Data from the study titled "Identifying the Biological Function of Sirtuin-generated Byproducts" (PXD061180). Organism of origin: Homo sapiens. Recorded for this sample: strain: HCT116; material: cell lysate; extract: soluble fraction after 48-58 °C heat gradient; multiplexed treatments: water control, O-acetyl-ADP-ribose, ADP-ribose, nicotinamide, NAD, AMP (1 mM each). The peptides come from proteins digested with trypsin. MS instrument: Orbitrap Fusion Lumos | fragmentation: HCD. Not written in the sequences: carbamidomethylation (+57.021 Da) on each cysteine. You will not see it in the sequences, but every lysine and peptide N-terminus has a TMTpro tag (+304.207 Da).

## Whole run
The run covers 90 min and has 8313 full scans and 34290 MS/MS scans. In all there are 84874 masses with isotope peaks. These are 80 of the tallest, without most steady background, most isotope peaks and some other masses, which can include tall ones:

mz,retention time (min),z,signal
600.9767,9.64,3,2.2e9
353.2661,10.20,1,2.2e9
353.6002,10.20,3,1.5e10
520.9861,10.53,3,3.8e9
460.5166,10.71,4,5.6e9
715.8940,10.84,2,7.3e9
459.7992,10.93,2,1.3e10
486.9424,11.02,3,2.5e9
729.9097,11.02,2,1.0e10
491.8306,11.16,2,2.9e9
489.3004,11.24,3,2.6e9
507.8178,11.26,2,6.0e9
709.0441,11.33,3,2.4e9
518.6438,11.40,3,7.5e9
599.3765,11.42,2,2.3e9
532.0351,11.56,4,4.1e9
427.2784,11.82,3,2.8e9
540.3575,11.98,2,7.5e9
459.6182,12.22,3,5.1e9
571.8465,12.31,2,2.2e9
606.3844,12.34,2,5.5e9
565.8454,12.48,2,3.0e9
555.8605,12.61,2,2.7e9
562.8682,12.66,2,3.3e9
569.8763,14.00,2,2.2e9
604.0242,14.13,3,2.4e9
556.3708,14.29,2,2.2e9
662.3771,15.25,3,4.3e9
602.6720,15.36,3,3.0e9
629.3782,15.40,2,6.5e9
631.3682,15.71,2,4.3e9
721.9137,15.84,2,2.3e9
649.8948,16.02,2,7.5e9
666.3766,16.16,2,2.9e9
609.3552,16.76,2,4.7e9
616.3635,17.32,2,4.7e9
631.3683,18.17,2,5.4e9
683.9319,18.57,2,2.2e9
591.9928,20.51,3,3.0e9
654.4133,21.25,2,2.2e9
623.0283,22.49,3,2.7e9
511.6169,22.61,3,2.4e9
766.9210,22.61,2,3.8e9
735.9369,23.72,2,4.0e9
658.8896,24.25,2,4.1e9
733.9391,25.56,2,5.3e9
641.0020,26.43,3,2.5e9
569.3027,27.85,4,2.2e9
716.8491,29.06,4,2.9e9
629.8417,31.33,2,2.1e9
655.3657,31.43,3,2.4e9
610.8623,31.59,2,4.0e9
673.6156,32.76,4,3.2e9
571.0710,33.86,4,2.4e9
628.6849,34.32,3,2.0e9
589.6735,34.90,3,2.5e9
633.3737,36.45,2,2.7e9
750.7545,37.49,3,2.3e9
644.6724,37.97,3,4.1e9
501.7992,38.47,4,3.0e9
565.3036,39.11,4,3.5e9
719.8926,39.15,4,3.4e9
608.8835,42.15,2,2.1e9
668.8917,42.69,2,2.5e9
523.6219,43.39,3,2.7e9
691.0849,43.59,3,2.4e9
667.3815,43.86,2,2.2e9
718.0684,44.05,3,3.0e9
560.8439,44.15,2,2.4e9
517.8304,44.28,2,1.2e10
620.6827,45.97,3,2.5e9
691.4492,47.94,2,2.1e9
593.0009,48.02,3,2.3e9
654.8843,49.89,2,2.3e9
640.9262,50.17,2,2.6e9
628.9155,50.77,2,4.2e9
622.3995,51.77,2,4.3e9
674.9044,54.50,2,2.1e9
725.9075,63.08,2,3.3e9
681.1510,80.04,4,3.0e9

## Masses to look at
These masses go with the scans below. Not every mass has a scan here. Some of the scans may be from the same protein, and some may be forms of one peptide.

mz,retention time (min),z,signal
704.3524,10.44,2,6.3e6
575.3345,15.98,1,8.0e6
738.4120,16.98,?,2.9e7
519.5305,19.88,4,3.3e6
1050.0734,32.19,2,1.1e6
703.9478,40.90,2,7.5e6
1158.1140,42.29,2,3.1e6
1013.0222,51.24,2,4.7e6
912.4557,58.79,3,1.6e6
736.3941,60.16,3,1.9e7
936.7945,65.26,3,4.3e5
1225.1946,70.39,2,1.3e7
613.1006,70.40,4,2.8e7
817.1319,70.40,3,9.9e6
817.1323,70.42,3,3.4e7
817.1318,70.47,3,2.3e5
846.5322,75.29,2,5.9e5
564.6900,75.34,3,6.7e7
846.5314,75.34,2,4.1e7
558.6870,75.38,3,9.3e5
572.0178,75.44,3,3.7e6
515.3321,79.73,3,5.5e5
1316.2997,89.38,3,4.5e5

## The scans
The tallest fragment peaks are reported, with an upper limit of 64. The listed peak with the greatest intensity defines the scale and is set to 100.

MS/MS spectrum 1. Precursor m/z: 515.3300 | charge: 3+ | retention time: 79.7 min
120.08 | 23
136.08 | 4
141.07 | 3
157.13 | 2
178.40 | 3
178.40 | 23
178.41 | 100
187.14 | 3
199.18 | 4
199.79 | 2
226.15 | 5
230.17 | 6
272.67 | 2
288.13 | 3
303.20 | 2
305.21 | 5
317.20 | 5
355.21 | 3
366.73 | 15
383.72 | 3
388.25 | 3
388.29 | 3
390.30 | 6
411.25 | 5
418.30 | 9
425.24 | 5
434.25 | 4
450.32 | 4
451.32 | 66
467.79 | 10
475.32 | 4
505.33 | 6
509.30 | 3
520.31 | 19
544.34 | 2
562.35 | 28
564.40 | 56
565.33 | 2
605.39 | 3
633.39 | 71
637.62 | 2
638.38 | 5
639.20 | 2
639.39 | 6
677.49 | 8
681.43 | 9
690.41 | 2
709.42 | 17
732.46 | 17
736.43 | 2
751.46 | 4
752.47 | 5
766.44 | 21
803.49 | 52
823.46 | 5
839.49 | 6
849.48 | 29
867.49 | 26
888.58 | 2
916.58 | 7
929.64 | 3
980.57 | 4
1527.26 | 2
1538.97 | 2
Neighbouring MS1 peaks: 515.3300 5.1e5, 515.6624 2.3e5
Proposed peptides:
#1 ISGFGTLLK, secure, 99%
Protein: Zinc finger protein 518A (ZNF518A, Q6AHZ1)
Fragment assignments: 451.32 y1, 564.40 y2, 849.48 b6-H2O, 562.35 b3, 867.49 b6, 120.08 immonium F, 766.44 b5, 709.42 b4, 418.30 b1, 681.43 a4, 677.49 y3, 839.49 a6, 390.30 a1, 505.33 b2, 305.21 intact tag, 980.57 b7, 544.34 b3-H2O

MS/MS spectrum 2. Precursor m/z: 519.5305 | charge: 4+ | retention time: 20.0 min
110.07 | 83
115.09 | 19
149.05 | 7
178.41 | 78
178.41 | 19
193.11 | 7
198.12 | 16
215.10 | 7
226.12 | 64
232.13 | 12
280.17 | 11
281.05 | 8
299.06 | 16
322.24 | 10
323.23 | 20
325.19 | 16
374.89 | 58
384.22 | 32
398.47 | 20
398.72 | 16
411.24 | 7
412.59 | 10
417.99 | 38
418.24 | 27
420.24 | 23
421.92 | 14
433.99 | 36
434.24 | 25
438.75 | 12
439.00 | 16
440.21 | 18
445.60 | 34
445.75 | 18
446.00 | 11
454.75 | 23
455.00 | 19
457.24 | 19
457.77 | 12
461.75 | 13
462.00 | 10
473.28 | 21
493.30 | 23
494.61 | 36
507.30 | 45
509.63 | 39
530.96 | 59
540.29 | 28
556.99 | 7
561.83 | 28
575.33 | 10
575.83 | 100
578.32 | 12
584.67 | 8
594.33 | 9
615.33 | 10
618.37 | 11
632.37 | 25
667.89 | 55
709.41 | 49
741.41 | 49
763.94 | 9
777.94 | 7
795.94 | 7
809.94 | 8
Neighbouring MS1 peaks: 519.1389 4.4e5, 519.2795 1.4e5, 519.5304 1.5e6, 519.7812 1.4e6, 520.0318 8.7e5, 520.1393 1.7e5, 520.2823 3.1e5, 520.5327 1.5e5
Proposed peptides: none found

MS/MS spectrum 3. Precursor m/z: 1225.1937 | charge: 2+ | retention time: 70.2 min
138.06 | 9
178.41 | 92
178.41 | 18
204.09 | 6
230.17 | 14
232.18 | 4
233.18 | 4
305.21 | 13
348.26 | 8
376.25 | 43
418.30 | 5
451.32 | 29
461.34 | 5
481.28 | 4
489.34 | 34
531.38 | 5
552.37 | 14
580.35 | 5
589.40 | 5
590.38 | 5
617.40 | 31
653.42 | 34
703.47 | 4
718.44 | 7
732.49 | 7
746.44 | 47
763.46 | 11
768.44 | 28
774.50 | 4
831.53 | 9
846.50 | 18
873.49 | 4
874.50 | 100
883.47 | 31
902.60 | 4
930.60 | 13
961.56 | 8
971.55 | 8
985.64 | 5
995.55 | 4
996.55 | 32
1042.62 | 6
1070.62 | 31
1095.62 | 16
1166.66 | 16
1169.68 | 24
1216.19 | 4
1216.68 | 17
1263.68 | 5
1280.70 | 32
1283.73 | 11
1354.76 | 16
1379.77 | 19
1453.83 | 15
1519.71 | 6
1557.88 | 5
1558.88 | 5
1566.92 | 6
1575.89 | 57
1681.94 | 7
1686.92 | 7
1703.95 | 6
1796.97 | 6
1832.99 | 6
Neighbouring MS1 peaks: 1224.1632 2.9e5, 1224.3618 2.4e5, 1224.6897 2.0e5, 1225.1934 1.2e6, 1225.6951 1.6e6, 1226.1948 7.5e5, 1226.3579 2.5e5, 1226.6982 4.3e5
Proposed peptides:
#1 ALQEQPVVNAVIDDTTK, secure, 99%
Protein: Dihydrolipoyllysine-residue succinyltransferase component of 2-oxoglutarate dehydrogenase complex, mitochondrial (DLST, P36957)
Fragment assignments: 874.50 b5, 1575.89 y12, 746.44 b4, 376.25 b1, 489.34 b2, 653.42 y3, 996.55 y6, 1280.70 y9, 617.40 b3, 1070.62 b7, 883.47 y5, 451.32 y1, 768.44 y4, 1169.68 b8, 1379.77 y10, 846.50 a5, 1216.68 precursor-NH3 2+, 1166.66 y8, 1354.76 b10, 1095.62 y7, 1453.83 b11, 552.37 y2, 305.21 intact tag, 1283.73 b9, 348.26 a1, 971.55 b6, 1686.92 y13-NH3, 718.44 a4, 1681.94 b13, 1566.92 b12, 1796.97 b14, 1042.62 a7, 1703.95 y13, 1832.99 y14, 1558.88 y12-NH3, 589.40 a3, 1557.88 y12-H2O, 1263.68 y9-NH3, 461.34 a2, 580.35 internal-PVVNAV, 1216.19 precursor-H2O 2+, 481.28 internal-PVVNA

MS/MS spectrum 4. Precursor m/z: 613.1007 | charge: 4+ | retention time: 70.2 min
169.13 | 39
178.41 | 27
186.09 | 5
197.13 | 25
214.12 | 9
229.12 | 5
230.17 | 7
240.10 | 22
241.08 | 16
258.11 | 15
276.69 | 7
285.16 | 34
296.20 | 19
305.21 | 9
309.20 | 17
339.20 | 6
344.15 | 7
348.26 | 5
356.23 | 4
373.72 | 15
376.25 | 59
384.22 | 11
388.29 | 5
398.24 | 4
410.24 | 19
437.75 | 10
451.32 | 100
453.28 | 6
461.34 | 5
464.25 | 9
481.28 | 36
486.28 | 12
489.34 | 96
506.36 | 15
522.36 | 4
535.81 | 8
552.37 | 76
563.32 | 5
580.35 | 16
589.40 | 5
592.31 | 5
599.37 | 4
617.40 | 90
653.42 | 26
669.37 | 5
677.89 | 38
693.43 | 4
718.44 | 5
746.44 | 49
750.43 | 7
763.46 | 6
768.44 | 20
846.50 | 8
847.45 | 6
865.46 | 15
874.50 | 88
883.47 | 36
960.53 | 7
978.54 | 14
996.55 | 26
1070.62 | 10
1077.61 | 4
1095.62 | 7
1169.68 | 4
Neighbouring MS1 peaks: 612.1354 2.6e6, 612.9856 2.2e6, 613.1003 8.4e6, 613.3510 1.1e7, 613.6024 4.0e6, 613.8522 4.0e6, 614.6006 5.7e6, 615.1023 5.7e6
The same neutral mass as scan 3, in a different charge state and at about the same time. Shared peaks include scan 3's b8, y1, y2, y3, y4, y5, y6 and y7.
Proposed peptides:
#1 ALQEQPVVNAVIDDTTK, secure, 99%
Protein: Dihydrolipoyllysine-residue succinyltransferase component of 2-oxoglutarate dehydrogenase complex, mitochondrial (DLST, P36957)
Fragment assignments: 451.32 y1, 489.34 b2, 617.40 b3, 874.50 b5, 552.37 y2, 376.25 b1, 746.44 b4, 169.13 internal-PV-CO, 883.47 y5, 481.28 internal-PVVNA, 285.16 internal-VNA, 996.55 y6, 653.42 y3, 197.13 internal-PV, 240.10 internal-QE-H2O, 768.44 y4, 410.24 internal-PVVN, 296.20 internal-PVV, 580.35 internal-PVVNAV, 258.11 internal-QE, 865.46 y5-H2O, 978.54 y6-H2O, 384.22 internal-VVNA, 1070.62 b7, 214.12 internal-VN, 305.21 intact tag, 846.50 a5, 1095.62 y7, 344.15 internal-IDD, 750.43 y4-H2O, 276.69 y2 2+, 186.09 internal-NA, 718.44 a4, 589.40 a3, 461.34 a2, 348.26 a1, 229.12 internal-ID, 398.24 internal-NAVI, 1169.68 b8, 1077.61 y7-H2O

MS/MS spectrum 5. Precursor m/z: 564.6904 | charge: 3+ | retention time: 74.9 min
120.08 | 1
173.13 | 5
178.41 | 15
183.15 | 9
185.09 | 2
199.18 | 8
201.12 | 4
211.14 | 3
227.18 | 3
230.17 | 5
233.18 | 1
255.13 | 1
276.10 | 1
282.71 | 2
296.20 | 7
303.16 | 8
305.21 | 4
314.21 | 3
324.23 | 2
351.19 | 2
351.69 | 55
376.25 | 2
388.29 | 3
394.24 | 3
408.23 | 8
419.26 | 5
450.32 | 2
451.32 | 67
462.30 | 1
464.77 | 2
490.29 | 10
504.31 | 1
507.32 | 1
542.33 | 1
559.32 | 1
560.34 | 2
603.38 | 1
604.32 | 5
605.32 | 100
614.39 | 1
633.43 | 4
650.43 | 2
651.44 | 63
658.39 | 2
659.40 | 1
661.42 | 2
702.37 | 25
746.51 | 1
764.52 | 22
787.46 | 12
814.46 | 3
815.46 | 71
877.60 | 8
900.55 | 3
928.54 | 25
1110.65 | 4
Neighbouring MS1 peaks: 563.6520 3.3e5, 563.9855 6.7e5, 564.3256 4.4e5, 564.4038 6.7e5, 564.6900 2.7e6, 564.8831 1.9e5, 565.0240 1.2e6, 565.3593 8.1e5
Proposed peptides:
#1 NADPILISLK, secure, 99%
Protein: Coronin-1C (CORO1C, Q9ULV4)
Fragment assignments: 605.32 b3, 815.46 b5, 451.32 y1, 651.44 y3, 702.37 b4, 928.54 b6, 764.52 y4, 787.46 a5, 490.29 b2, 183.15 internal-PI-CO, 199.18 internal-IL-CO, 877.60 y5, 296.20 internal-LIS-H2O, 173.13 internal-IS-CO, 419.26 b1, 305.21 intact tag, 633.43 y3-H2O, 201.12 internal-IS, 1110.65 b8-H2O, 211.14 internal-PI, 227.18 internal-IL, 314.21 internal-LIS, 900.55 a6, 324.23 internal-PIL, 282.71 y2 2+, 746.51 y4-H2O, 462.30 a2

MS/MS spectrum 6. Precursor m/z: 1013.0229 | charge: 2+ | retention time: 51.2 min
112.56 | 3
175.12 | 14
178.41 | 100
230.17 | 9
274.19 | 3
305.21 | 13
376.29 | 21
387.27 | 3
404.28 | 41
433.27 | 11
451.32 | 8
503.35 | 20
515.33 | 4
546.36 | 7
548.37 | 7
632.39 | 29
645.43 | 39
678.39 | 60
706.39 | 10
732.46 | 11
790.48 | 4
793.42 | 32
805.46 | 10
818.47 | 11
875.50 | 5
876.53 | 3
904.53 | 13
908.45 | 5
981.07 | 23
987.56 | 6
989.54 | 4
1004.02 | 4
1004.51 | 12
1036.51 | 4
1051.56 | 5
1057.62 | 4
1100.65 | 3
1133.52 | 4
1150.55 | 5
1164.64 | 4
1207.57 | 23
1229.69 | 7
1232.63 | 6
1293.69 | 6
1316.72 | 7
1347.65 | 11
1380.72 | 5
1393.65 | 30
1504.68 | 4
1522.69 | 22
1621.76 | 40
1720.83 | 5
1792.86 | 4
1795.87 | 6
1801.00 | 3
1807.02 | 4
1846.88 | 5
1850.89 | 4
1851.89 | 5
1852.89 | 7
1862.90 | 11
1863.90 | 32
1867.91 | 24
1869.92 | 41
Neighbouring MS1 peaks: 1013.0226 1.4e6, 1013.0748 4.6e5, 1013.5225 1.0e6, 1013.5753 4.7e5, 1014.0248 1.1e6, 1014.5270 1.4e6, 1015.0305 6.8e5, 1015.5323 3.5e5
Proposed peptides:
#1 VVEWGNQDDYQLVR, secure, 99%
Protein: Casein kinase II subunit alpha (CSNK2A1, P68400) (or a close relative)
Fragment assignments: 678.39 y5, 404.28 b1, 1621.76 y13, 793.42 y6, 1393.65 y11, 632.39 b3, 1207.57 y10, 1522.69 y12, 376.29 a1, 503.35 b2, 175.12 y1, 305.21 intact tag, 1004.51 precursor-NH3 2+, 1347.65 b9, 818.47 b4, 1232.63 b8, 875.50 b5, 1150.55 y9, 908.45 y7, 790.48 a4, 1504.68 y12-H2O, 515.33 y4, 1036.51 y8, 989.54 b6, 1133.52 y9-NH3, 1004.02 precursor-H2O 2+, 274.19 y2, 387.27 y3

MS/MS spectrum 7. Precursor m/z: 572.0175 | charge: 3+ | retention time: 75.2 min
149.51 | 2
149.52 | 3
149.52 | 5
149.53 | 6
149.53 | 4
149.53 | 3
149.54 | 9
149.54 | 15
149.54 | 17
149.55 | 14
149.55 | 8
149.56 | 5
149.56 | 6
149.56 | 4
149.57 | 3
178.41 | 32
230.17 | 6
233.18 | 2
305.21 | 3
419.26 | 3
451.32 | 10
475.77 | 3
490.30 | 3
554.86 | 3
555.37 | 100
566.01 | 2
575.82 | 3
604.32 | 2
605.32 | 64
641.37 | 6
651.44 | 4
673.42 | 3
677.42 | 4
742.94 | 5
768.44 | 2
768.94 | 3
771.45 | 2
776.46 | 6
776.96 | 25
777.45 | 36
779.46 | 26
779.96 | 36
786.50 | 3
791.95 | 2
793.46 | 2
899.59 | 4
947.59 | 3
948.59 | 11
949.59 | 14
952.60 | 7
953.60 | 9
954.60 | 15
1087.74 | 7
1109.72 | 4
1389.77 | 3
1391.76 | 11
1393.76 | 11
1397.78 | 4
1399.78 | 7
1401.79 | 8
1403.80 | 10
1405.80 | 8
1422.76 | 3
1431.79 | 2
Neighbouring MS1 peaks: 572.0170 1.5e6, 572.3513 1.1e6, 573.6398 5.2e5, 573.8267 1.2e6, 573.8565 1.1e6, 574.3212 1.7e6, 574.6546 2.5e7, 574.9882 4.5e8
Proposed peptides: no peptide assigned

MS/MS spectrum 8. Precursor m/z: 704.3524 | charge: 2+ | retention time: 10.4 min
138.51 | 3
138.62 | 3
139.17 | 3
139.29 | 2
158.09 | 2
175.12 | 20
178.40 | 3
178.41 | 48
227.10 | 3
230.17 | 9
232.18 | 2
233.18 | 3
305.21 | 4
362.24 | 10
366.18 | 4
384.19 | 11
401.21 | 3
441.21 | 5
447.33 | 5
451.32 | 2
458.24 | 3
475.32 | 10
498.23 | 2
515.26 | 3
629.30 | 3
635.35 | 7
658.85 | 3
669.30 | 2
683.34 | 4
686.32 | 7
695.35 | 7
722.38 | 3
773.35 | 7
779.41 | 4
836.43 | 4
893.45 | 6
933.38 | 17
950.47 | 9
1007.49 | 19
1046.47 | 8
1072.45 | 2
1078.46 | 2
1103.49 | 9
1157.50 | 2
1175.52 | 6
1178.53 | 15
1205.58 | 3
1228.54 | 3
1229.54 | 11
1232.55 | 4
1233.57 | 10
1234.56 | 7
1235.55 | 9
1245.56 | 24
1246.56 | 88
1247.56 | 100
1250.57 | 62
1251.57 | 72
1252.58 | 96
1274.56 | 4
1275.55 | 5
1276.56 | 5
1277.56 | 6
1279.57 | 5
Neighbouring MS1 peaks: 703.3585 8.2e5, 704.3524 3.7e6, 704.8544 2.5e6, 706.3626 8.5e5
Proposed peptides:
#1 GICSGGGGGPER, secure, 99%
Protein: Tumor necrosis factor receptor superfamily member 10D (TNFRSF10D, Q9UBN6)
Fragment assignments: 175.12 y1, 1007.49 b9, 933.38 y10, 384.19 y3-NH3, 475.32 b2, 362.24 b1, 950.47 b8, 1046.47 y11, 635.35 b3, 773.35 y9, 686.32 y8, 695.35 precursor-H2O 2+, 893.45 b7, 441.21 y4-NH3, 447.33 a2, 305.21 intact tag, 836.43 b6, 779.41 b5, 401.21 y3, 722.38 b4, 458.24 y4, 629.30 y7, 515.26 y5, 669.30 y8-NH3, 158.09 y1-NH3, 498.23 y5-NH3

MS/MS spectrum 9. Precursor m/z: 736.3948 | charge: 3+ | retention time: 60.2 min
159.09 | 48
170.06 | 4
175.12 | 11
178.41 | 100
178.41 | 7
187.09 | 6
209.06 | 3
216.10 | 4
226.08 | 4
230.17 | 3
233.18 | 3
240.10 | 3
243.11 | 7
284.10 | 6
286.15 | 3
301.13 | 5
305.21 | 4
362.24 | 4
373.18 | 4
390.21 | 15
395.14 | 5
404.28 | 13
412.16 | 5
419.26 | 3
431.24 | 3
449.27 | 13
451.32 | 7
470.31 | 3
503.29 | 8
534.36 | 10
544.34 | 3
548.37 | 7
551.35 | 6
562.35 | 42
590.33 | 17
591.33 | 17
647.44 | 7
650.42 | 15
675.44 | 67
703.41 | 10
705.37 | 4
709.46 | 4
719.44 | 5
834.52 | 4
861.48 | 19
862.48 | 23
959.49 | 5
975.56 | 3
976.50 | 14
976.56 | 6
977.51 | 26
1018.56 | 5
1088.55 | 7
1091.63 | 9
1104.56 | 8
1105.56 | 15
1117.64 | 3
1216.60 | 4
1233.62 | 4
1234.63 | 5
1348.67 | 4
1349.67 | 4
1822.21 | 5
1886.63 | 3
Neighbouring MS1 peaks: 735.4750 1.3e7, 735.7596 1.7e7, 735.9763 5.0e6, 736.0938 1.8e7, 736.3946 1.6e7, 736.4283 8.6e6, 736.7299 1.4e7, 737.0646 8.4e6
Proposed peptides:
#1 GSLLWNQQDGTLSLSQR, secure, 99%
Protein: ER membrane protein complex subunit 10 (EMC10, Q5UCC4)
Fragment assignments: 675.44 b4, 159.09 immonium W, 562.35 b3, 861.48 y8, 590.33 y5, 390.21 y3, 976.50 y9, 449.27 b2, 175.12 y1, 703.41 y6, 534.36 a3, 503.29 y4, 1104.56 y10, 647.44 a4, 243.11 internal-NQ, 301.13 internal-WN, 305.21 intact tag, 362.24 b1, 216.10 internal-SQ, 373.18 y3-NH3, 286.15 y2-NH3, 975.56 b6, 431.24 y8 2+, 544.34 b3-H2O

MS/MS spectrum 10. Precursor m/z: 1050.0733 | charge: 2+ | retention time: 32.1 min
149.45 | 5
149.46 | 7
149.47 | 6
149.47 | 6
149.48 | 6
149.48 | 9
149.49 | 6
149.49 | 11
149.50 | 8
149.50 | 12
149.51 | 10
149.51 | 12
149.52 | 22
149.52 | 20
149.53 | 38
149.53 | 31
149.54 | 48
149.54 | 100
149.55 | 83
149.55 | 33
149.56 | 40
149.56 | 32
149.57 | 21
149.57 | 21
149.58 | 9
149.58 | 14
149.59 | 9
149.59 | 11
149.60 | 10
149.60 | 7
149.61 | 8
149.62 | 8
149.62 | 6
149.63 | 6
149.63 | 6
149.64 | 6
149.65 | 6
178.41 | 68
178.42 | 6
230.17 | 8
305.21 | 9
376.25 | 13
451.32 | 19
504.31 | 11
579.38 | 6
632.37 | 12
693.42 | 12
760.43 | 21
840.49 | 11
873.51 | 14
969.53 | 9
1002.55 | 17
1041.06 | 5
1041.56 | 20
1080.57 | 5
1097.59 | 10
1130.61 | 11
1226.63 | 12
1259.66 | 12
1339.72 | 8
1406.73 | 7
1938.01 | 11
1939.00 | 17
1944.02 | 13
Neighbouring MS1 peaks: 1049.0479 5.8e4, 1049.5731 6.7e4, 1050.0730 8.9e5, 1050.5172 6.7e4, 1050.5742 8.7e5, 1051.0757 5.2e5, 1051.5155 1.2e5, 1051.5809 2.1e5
Proposed peptides:
#1 AQQQLEQEFNQK, secure, 99%
Protein: Rab GTPase-binding effector protein 1 (RABEP1, Q15276)
Fragment assignments: 760.43 b4, 1041.56 precursor-NH3 2+, 451.32 y1, 1002.55 b6, 873.51 b5, 376.25 b1, 1259.66 b8, 632.37 b3, 1226.63 y7, 693.42 y3, 840.49 y4, 1130.61 b7, 504.31 b2, 1097.59 y6, 969.53 y5, 305.21 intact tag, 1339.72 y8, 1406.73 b9, 579.38 y2, 1041.06 precursor-H2O 2+, 1080.57 y6-NH3

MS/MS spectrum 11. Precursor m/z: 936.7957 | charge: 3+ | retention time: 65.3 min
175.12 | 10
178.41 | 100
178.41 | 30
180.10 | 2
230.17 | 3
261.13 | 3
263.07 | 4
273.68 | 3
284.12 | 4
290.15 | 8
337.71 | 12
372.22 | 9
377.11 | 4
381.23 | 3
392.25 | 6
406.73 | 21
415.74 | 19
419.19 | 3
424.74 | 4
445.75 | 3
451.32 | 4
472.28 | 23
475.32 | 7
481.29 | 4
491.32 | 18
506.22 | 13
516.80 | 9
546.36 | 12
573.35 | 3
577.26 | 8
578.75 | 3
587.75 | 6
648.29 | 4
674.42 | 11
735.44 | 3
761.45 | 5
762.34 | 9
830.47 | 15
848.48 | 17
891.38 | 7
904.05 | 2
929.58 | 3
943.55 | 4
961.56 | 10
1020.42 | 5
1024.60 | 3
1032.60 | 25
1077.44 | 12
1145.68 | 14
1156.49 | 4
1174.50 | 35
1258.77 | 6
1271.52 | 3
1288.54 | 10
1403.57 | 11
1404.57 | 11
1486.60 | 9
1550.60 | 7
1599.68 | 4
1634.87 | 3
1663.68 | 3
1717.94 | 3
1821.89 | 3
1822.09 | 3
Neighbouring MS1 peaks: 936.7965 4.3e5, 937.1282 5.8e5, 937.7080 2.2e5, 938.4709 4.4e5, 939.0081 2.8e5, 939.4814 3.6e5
Proposed peptides:
#1 GLAQSSLALLM[Oxidation]DNPGEENAASEDR, secure, 99%
Protein: Protein angel homolog 1 (ANGEL1, Q9UNK9)
Fragment assignments: 1174.50 y11, 1032.60 b8, 848.48 b6, 830.47 b6-H2O, 1145.68 b9, 506.22 y4, 546.36 b3, 1077.44 y10, 674.42 b4, 1403.57 y13, 1404.57 y13 M+1, 1288.54 y12, 961.56 b7, 175.12 y1, 762.34 y7, 1486.60 y14-CH4SO, 290.15 y2, 577.26 y5, 891.38 y8, 475.32 b2, 1550.60 y14, 587.75 y11 2+, 1258.77 b10, 761.45 b5, 1020.42 y9, 1156.49 y11-H2O, 284.12 internal-PGE, 648.29 y6, 1599.68 y15-CH4SO, 263.07 internal-M[Oxidation]D, 377.11 internal-M[Oxidation]DN, 943.55 b7-H2O, 419.19 y3, 261.13 internal-LM[Oxidation], 578.75 y11-H2O 2+, 1271.52 y12-NH3, 1663.68 y15, 1634.87 b13

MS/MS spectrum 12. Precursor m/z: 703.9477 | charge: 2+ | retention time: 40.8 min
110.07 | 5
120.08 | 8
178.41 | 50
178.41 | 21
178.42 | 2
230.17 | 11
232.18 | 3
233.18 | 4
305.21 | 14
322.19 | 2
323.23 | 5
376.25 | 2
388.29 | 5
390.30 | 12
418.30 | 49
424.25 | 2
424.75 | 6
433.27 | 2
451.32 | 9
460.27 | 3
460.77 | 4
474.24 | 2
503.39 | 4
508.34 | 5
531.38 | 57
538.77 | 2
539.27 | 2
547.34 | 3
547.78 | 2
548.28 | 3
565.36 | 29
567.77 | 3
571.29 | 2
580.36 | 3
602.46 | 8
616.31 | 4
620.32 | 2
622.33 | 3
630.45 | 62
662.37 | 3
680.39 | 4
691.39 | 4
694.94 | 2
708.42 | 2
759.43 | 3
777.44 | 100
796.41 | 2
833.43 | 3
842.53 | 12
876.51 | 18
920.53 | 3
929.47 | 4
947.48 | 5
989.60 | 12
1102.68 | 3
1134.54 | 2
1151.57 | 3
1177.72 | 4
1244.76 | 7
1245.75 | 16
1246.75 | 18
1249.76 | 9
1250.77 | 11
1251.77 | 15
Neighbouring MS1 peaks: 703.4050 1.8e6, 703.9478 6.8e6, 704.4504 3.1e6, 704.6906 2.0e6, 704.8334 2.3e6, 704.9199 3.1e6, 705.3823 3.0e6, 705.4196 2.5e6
Proposed peptides:
#1 LLVPDGGK, secure, 99%
Protein: Dihydrolipoyllysine-residue succinyltransferase component of 2-oxoglutarate dehydrogenase complex, mitochondrial (DLST, P36957)
Fragment assignments: 777.44 y5, 630.45 b3, 531.38 b2, 418.30 b1, 565.36 y3, 876.51 y6, 305.21 intact tag, 390.30 a1, 842.53 b5, 989.60 y7, 451.32 y1, 602.46 a3, 508.34 y2, 680.39 y4, 503.39 a2, 759.43 y5-H2O, 694.94 precursor-H2O 2+

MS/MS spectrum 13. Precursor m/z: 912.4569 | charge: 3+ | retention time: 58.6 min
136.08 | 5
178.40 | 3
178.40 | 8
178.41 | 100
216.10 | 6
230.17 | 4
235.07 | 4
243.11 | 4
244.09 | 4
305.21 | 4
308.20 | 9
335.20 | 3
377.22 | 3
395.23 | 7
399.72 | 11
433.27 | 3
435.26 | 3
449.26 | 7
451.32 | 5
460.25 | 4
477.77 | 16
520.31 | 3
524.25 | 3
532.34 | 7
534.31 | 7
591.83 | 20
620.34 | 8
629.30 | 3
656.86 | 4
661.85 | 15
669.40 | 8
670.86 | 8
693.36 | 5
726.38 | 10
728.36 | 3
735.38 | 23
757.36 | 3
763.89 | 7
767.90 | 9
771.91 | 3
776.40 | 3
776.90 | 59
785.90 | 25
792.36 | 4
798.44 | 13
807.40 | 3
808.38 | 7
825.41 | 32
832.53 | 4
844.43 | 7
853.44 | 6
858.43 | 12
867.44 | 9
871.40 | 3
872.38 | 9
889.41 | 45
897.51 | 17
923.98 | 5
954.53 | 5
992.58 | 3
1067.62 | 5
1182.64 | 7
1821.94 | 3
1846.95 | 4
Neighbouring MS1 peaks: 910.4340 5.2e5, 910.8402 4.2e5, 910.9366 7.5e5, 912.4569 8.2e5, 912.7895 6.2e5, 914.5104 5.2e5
Proposed peptides: unassigned

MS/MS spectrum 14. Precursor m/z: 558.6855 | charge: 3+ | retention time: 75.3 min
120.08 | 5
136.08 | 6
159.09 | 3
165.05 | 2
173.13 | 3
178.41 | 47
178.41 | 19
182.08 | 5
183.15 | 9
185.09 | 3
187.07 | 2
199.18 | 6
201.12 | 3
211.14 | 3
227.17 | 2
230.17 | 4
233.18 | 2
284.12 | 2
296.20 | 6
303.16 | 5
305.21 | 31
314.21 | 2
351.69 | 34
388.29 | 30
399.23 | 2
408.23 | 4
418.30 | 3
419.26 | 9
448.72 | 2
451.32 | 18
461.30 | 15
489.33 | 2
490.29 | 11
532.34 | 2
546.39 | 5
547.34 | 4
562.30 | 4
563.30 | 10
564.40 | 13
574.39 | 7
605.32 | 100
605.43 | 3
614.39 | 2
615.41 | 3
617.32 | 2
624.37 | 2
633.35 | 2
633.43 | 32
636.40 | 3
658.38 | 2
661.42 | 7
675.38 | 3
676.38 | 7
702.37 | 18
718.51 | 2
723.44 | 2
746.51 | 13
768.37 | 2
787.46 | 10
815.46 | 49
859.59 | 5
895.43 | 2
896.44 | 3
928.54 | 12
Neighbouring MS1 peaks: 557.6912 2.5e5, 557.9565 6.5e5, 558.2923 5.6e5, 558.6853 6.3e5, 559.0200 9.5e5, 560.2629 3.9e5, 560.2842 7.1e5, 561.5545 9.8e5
Compared with scan 5, this peptide measures about 18.01 Da lighter. The peaks in common include scan 5's b1, b2, b3, b4, b5, b6 and y1. Moved by the same mass: that scan's y3 to 633.43, y4 to 746.51, y5 to 859.59.
Proposed peptides:
#1 NADPILIS[Dehydrated]LK, probable, 90%
Protein: Coronin-1C (CORO1C, Q9ULV4)
Fragment assignments: 605.32 b3, 815.46 b5, 633.43 y3, 305.21 intact tag, 451.32 y1, 702.37 b4, 746.51 y4, 564.40 y2, 928.54 b6, 490.29 b2, 787.46 a5, 419.26 b1, 183.15 internal-PI-CO, 296.20 internal-LIS[Dehydrated], 199.18 internal-IL-CO, 859.59 y5, 546.39 y2-H2O, 211.14 internal-PI, 615.41 y3-H2O, 187.07 internal-AD, 284.12 internal-ADP, 227.17 internal-IL

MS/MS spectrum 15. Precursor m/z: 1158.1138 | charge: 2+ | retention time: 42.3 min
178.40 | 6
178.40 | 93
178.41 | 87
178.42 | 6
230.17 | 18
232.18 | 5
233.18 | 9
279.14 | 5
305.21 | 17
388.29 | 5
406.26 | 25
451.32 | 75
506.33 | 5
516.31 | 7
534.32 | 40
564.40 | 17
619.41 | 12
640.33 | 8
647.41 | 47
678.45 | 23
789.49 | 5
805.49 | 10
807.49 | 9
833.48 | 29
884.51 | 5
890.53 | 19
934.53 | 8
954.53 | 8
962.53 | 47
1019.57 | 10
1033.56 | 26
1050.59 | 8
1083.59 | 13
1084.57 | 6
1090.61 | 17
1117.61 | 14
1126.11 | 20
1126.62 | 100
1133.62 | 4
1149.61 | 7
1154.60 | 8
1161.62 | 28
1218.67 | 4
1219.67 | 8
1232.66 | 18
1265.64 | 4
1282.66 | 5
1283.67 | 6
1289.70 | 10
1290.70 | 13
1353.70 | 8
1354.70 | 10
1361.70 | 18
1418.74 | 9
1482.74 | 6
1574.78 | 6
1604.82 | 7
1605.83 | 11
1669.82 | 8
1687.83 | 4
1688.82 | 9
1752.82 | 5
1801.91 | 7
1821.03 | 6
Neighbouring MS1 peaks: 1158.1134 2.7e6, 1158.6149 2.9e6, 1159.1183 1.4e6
Proposed peptides:
#1 TQLWEAQAEM[Oxidation]ENIK, secure, 99%
Protein: Rab GTPase-binding effector protein 1 (RABEP1, Q15276)
Fragment assignments: 451.32 y1, 647.41 b3, 962.53 b5, 534.32 b2, 833.48 b4, 1161.62 b7, 1033.56 b6, 406.26 b1, 678.45 y3, 1126.11 precursor-CH4SO 2+, 890.53 y5-CH4SO, 1361.70 b9, 1232.66 b8, 1090.61 y7-CH4SO, 305.21 intact tag, 564.40 y2, 1290.70 y9-CH4SO M+1, 619.41 a3, 1605.83 y11-CH4SO M+1, 1289.70 y9-CH4SO, 1354.70 y9 M+1, 805.49 a4, 1019.57 y6-CH4SO, 807.49 y4, 1418.74 y10-CH4SO, 934.53 a5, 1154.60 y7, 1353.70 y9, 954.53 y5, 1604.82 y11-CH4SO, 1149.61 precursor-NH3 2+, 516.31 b2-H2O, 1283.67 y8 M+1, 1482.74 y10, 506.33 a2, 789.49 y4-H2O, 1282.66 y8, 1265.64 y8-NH3, 1218.67 y8-CH4SO, 1687.83 b12-CH4SO, 1133.62 a7

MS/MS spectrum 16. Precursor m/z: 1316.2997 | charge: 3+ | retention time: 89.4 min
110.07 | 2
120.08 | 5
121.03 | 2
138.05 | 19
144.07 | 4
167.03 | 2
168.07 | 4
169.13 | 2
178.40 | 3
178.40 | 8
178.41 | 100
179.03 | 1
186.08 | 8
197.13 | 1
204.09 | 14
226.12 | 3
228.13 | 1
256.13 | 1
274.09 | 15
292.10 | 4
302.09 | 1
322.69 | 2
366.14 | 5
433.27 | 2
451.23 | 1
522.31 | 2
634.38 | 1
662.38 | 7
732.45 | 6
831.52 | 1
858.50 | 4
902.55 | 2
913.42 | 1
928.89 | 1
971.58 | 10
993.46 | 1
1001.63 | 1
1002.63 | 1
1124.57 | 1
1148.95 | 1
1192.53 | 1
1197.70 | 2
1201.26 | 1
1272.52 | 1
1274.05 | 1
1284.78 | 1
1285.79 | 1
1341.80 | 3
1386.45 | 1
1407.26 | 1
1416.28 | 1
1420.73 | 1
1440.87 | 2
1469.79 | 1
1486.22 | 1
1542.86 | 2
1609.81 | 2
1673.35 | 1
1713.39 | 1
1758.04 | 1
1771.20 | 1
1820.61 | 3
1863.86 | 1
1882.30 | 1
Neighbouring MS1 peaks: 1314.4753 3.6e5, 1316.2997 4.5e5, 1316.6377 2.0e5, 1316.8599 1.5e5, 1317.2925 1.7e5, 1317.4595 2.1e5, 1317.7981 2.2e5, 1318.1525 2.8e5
Proposed peptides: no peptide assigned

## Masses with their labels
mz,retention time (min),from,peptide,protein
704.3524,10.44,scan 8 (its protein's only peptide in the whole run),GICSGGGGGPER,TNFRSF10D (rests on one peptide)
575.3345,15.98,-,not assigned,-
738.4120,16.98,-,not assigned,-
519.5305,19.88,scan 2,not assigned,-
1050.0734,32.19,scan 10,AQQQLEQEFNQK,RABEP1
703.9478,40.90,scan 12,LLVPDGGK,DLST
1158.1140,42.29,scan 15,TQLWEAQAEM[Oxidation]ENIK,RABEP1
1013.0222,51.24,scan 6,VVEWGNQDDYQLVR,CSNK2A1 (or a close relative)
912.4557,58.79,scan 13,not assigned,-
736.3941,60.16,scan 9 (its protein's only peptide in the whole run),GSLLWNQQDGTLSLSQR,EMC10 (rests on one peptide)
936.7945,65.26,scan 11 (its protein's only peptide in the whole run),GLAQSSLALLM[Oxidation]DNPGEENAASEDR,ANGEL1 (rests on one peptide)
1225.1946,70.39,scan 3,ALQEQPVVNAVIDDTTK,DLST
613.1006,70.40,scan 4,ALQEQPVVNAVIDDTTK,DLST
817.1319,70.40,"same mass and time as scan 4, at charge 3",ALQEQPVVNAVIDDTTK,DLST
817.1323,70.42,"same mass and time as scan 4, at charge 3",ALQEQPVVNAVIDDTTK,DLST
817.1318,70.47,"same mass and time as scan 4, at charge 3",ALQEQPVVNAVIDDTTK,DLST
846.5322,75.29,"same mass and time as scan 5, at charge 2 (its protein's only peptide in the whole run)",NADPILISLK,CORO1C (rests on one peptide)
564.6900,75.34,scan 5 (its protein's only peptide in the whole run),NADPILISLK,CORO1C (rests on one peptide)
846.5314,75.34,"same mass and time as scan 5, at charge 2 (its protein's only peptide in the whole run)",NADPILISLK,CORO1C (rests on one peptide)
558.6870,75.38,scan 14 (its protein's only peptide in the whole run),NADPILIS[Dehydrated]LK,CORO1C (rests on one peptide)
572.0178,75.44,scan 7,not assigned,-
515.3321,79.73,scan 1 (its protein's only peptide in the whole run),ISGFGTLLK,ZNF518A (rests on one peptide)
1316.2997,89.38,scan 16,not assigned,-

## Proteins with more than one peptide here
- Scans 3, 4 and 12: 2 peptides of Dihydrolipoyllysine-residue succinyltransferase component of 2-oxoglutarate dehydrogenase complex, mitochondrial (DLST, P36957). These scans cover residues 126-133 and 291-307 of its 453 residues.
- Scans 10 and 15: 2 peptides of Rab GTPase-binding effector protein 1 (RABEP1, Q15276). These scans cover residues 31-42 and 76-89 of its 862 residues.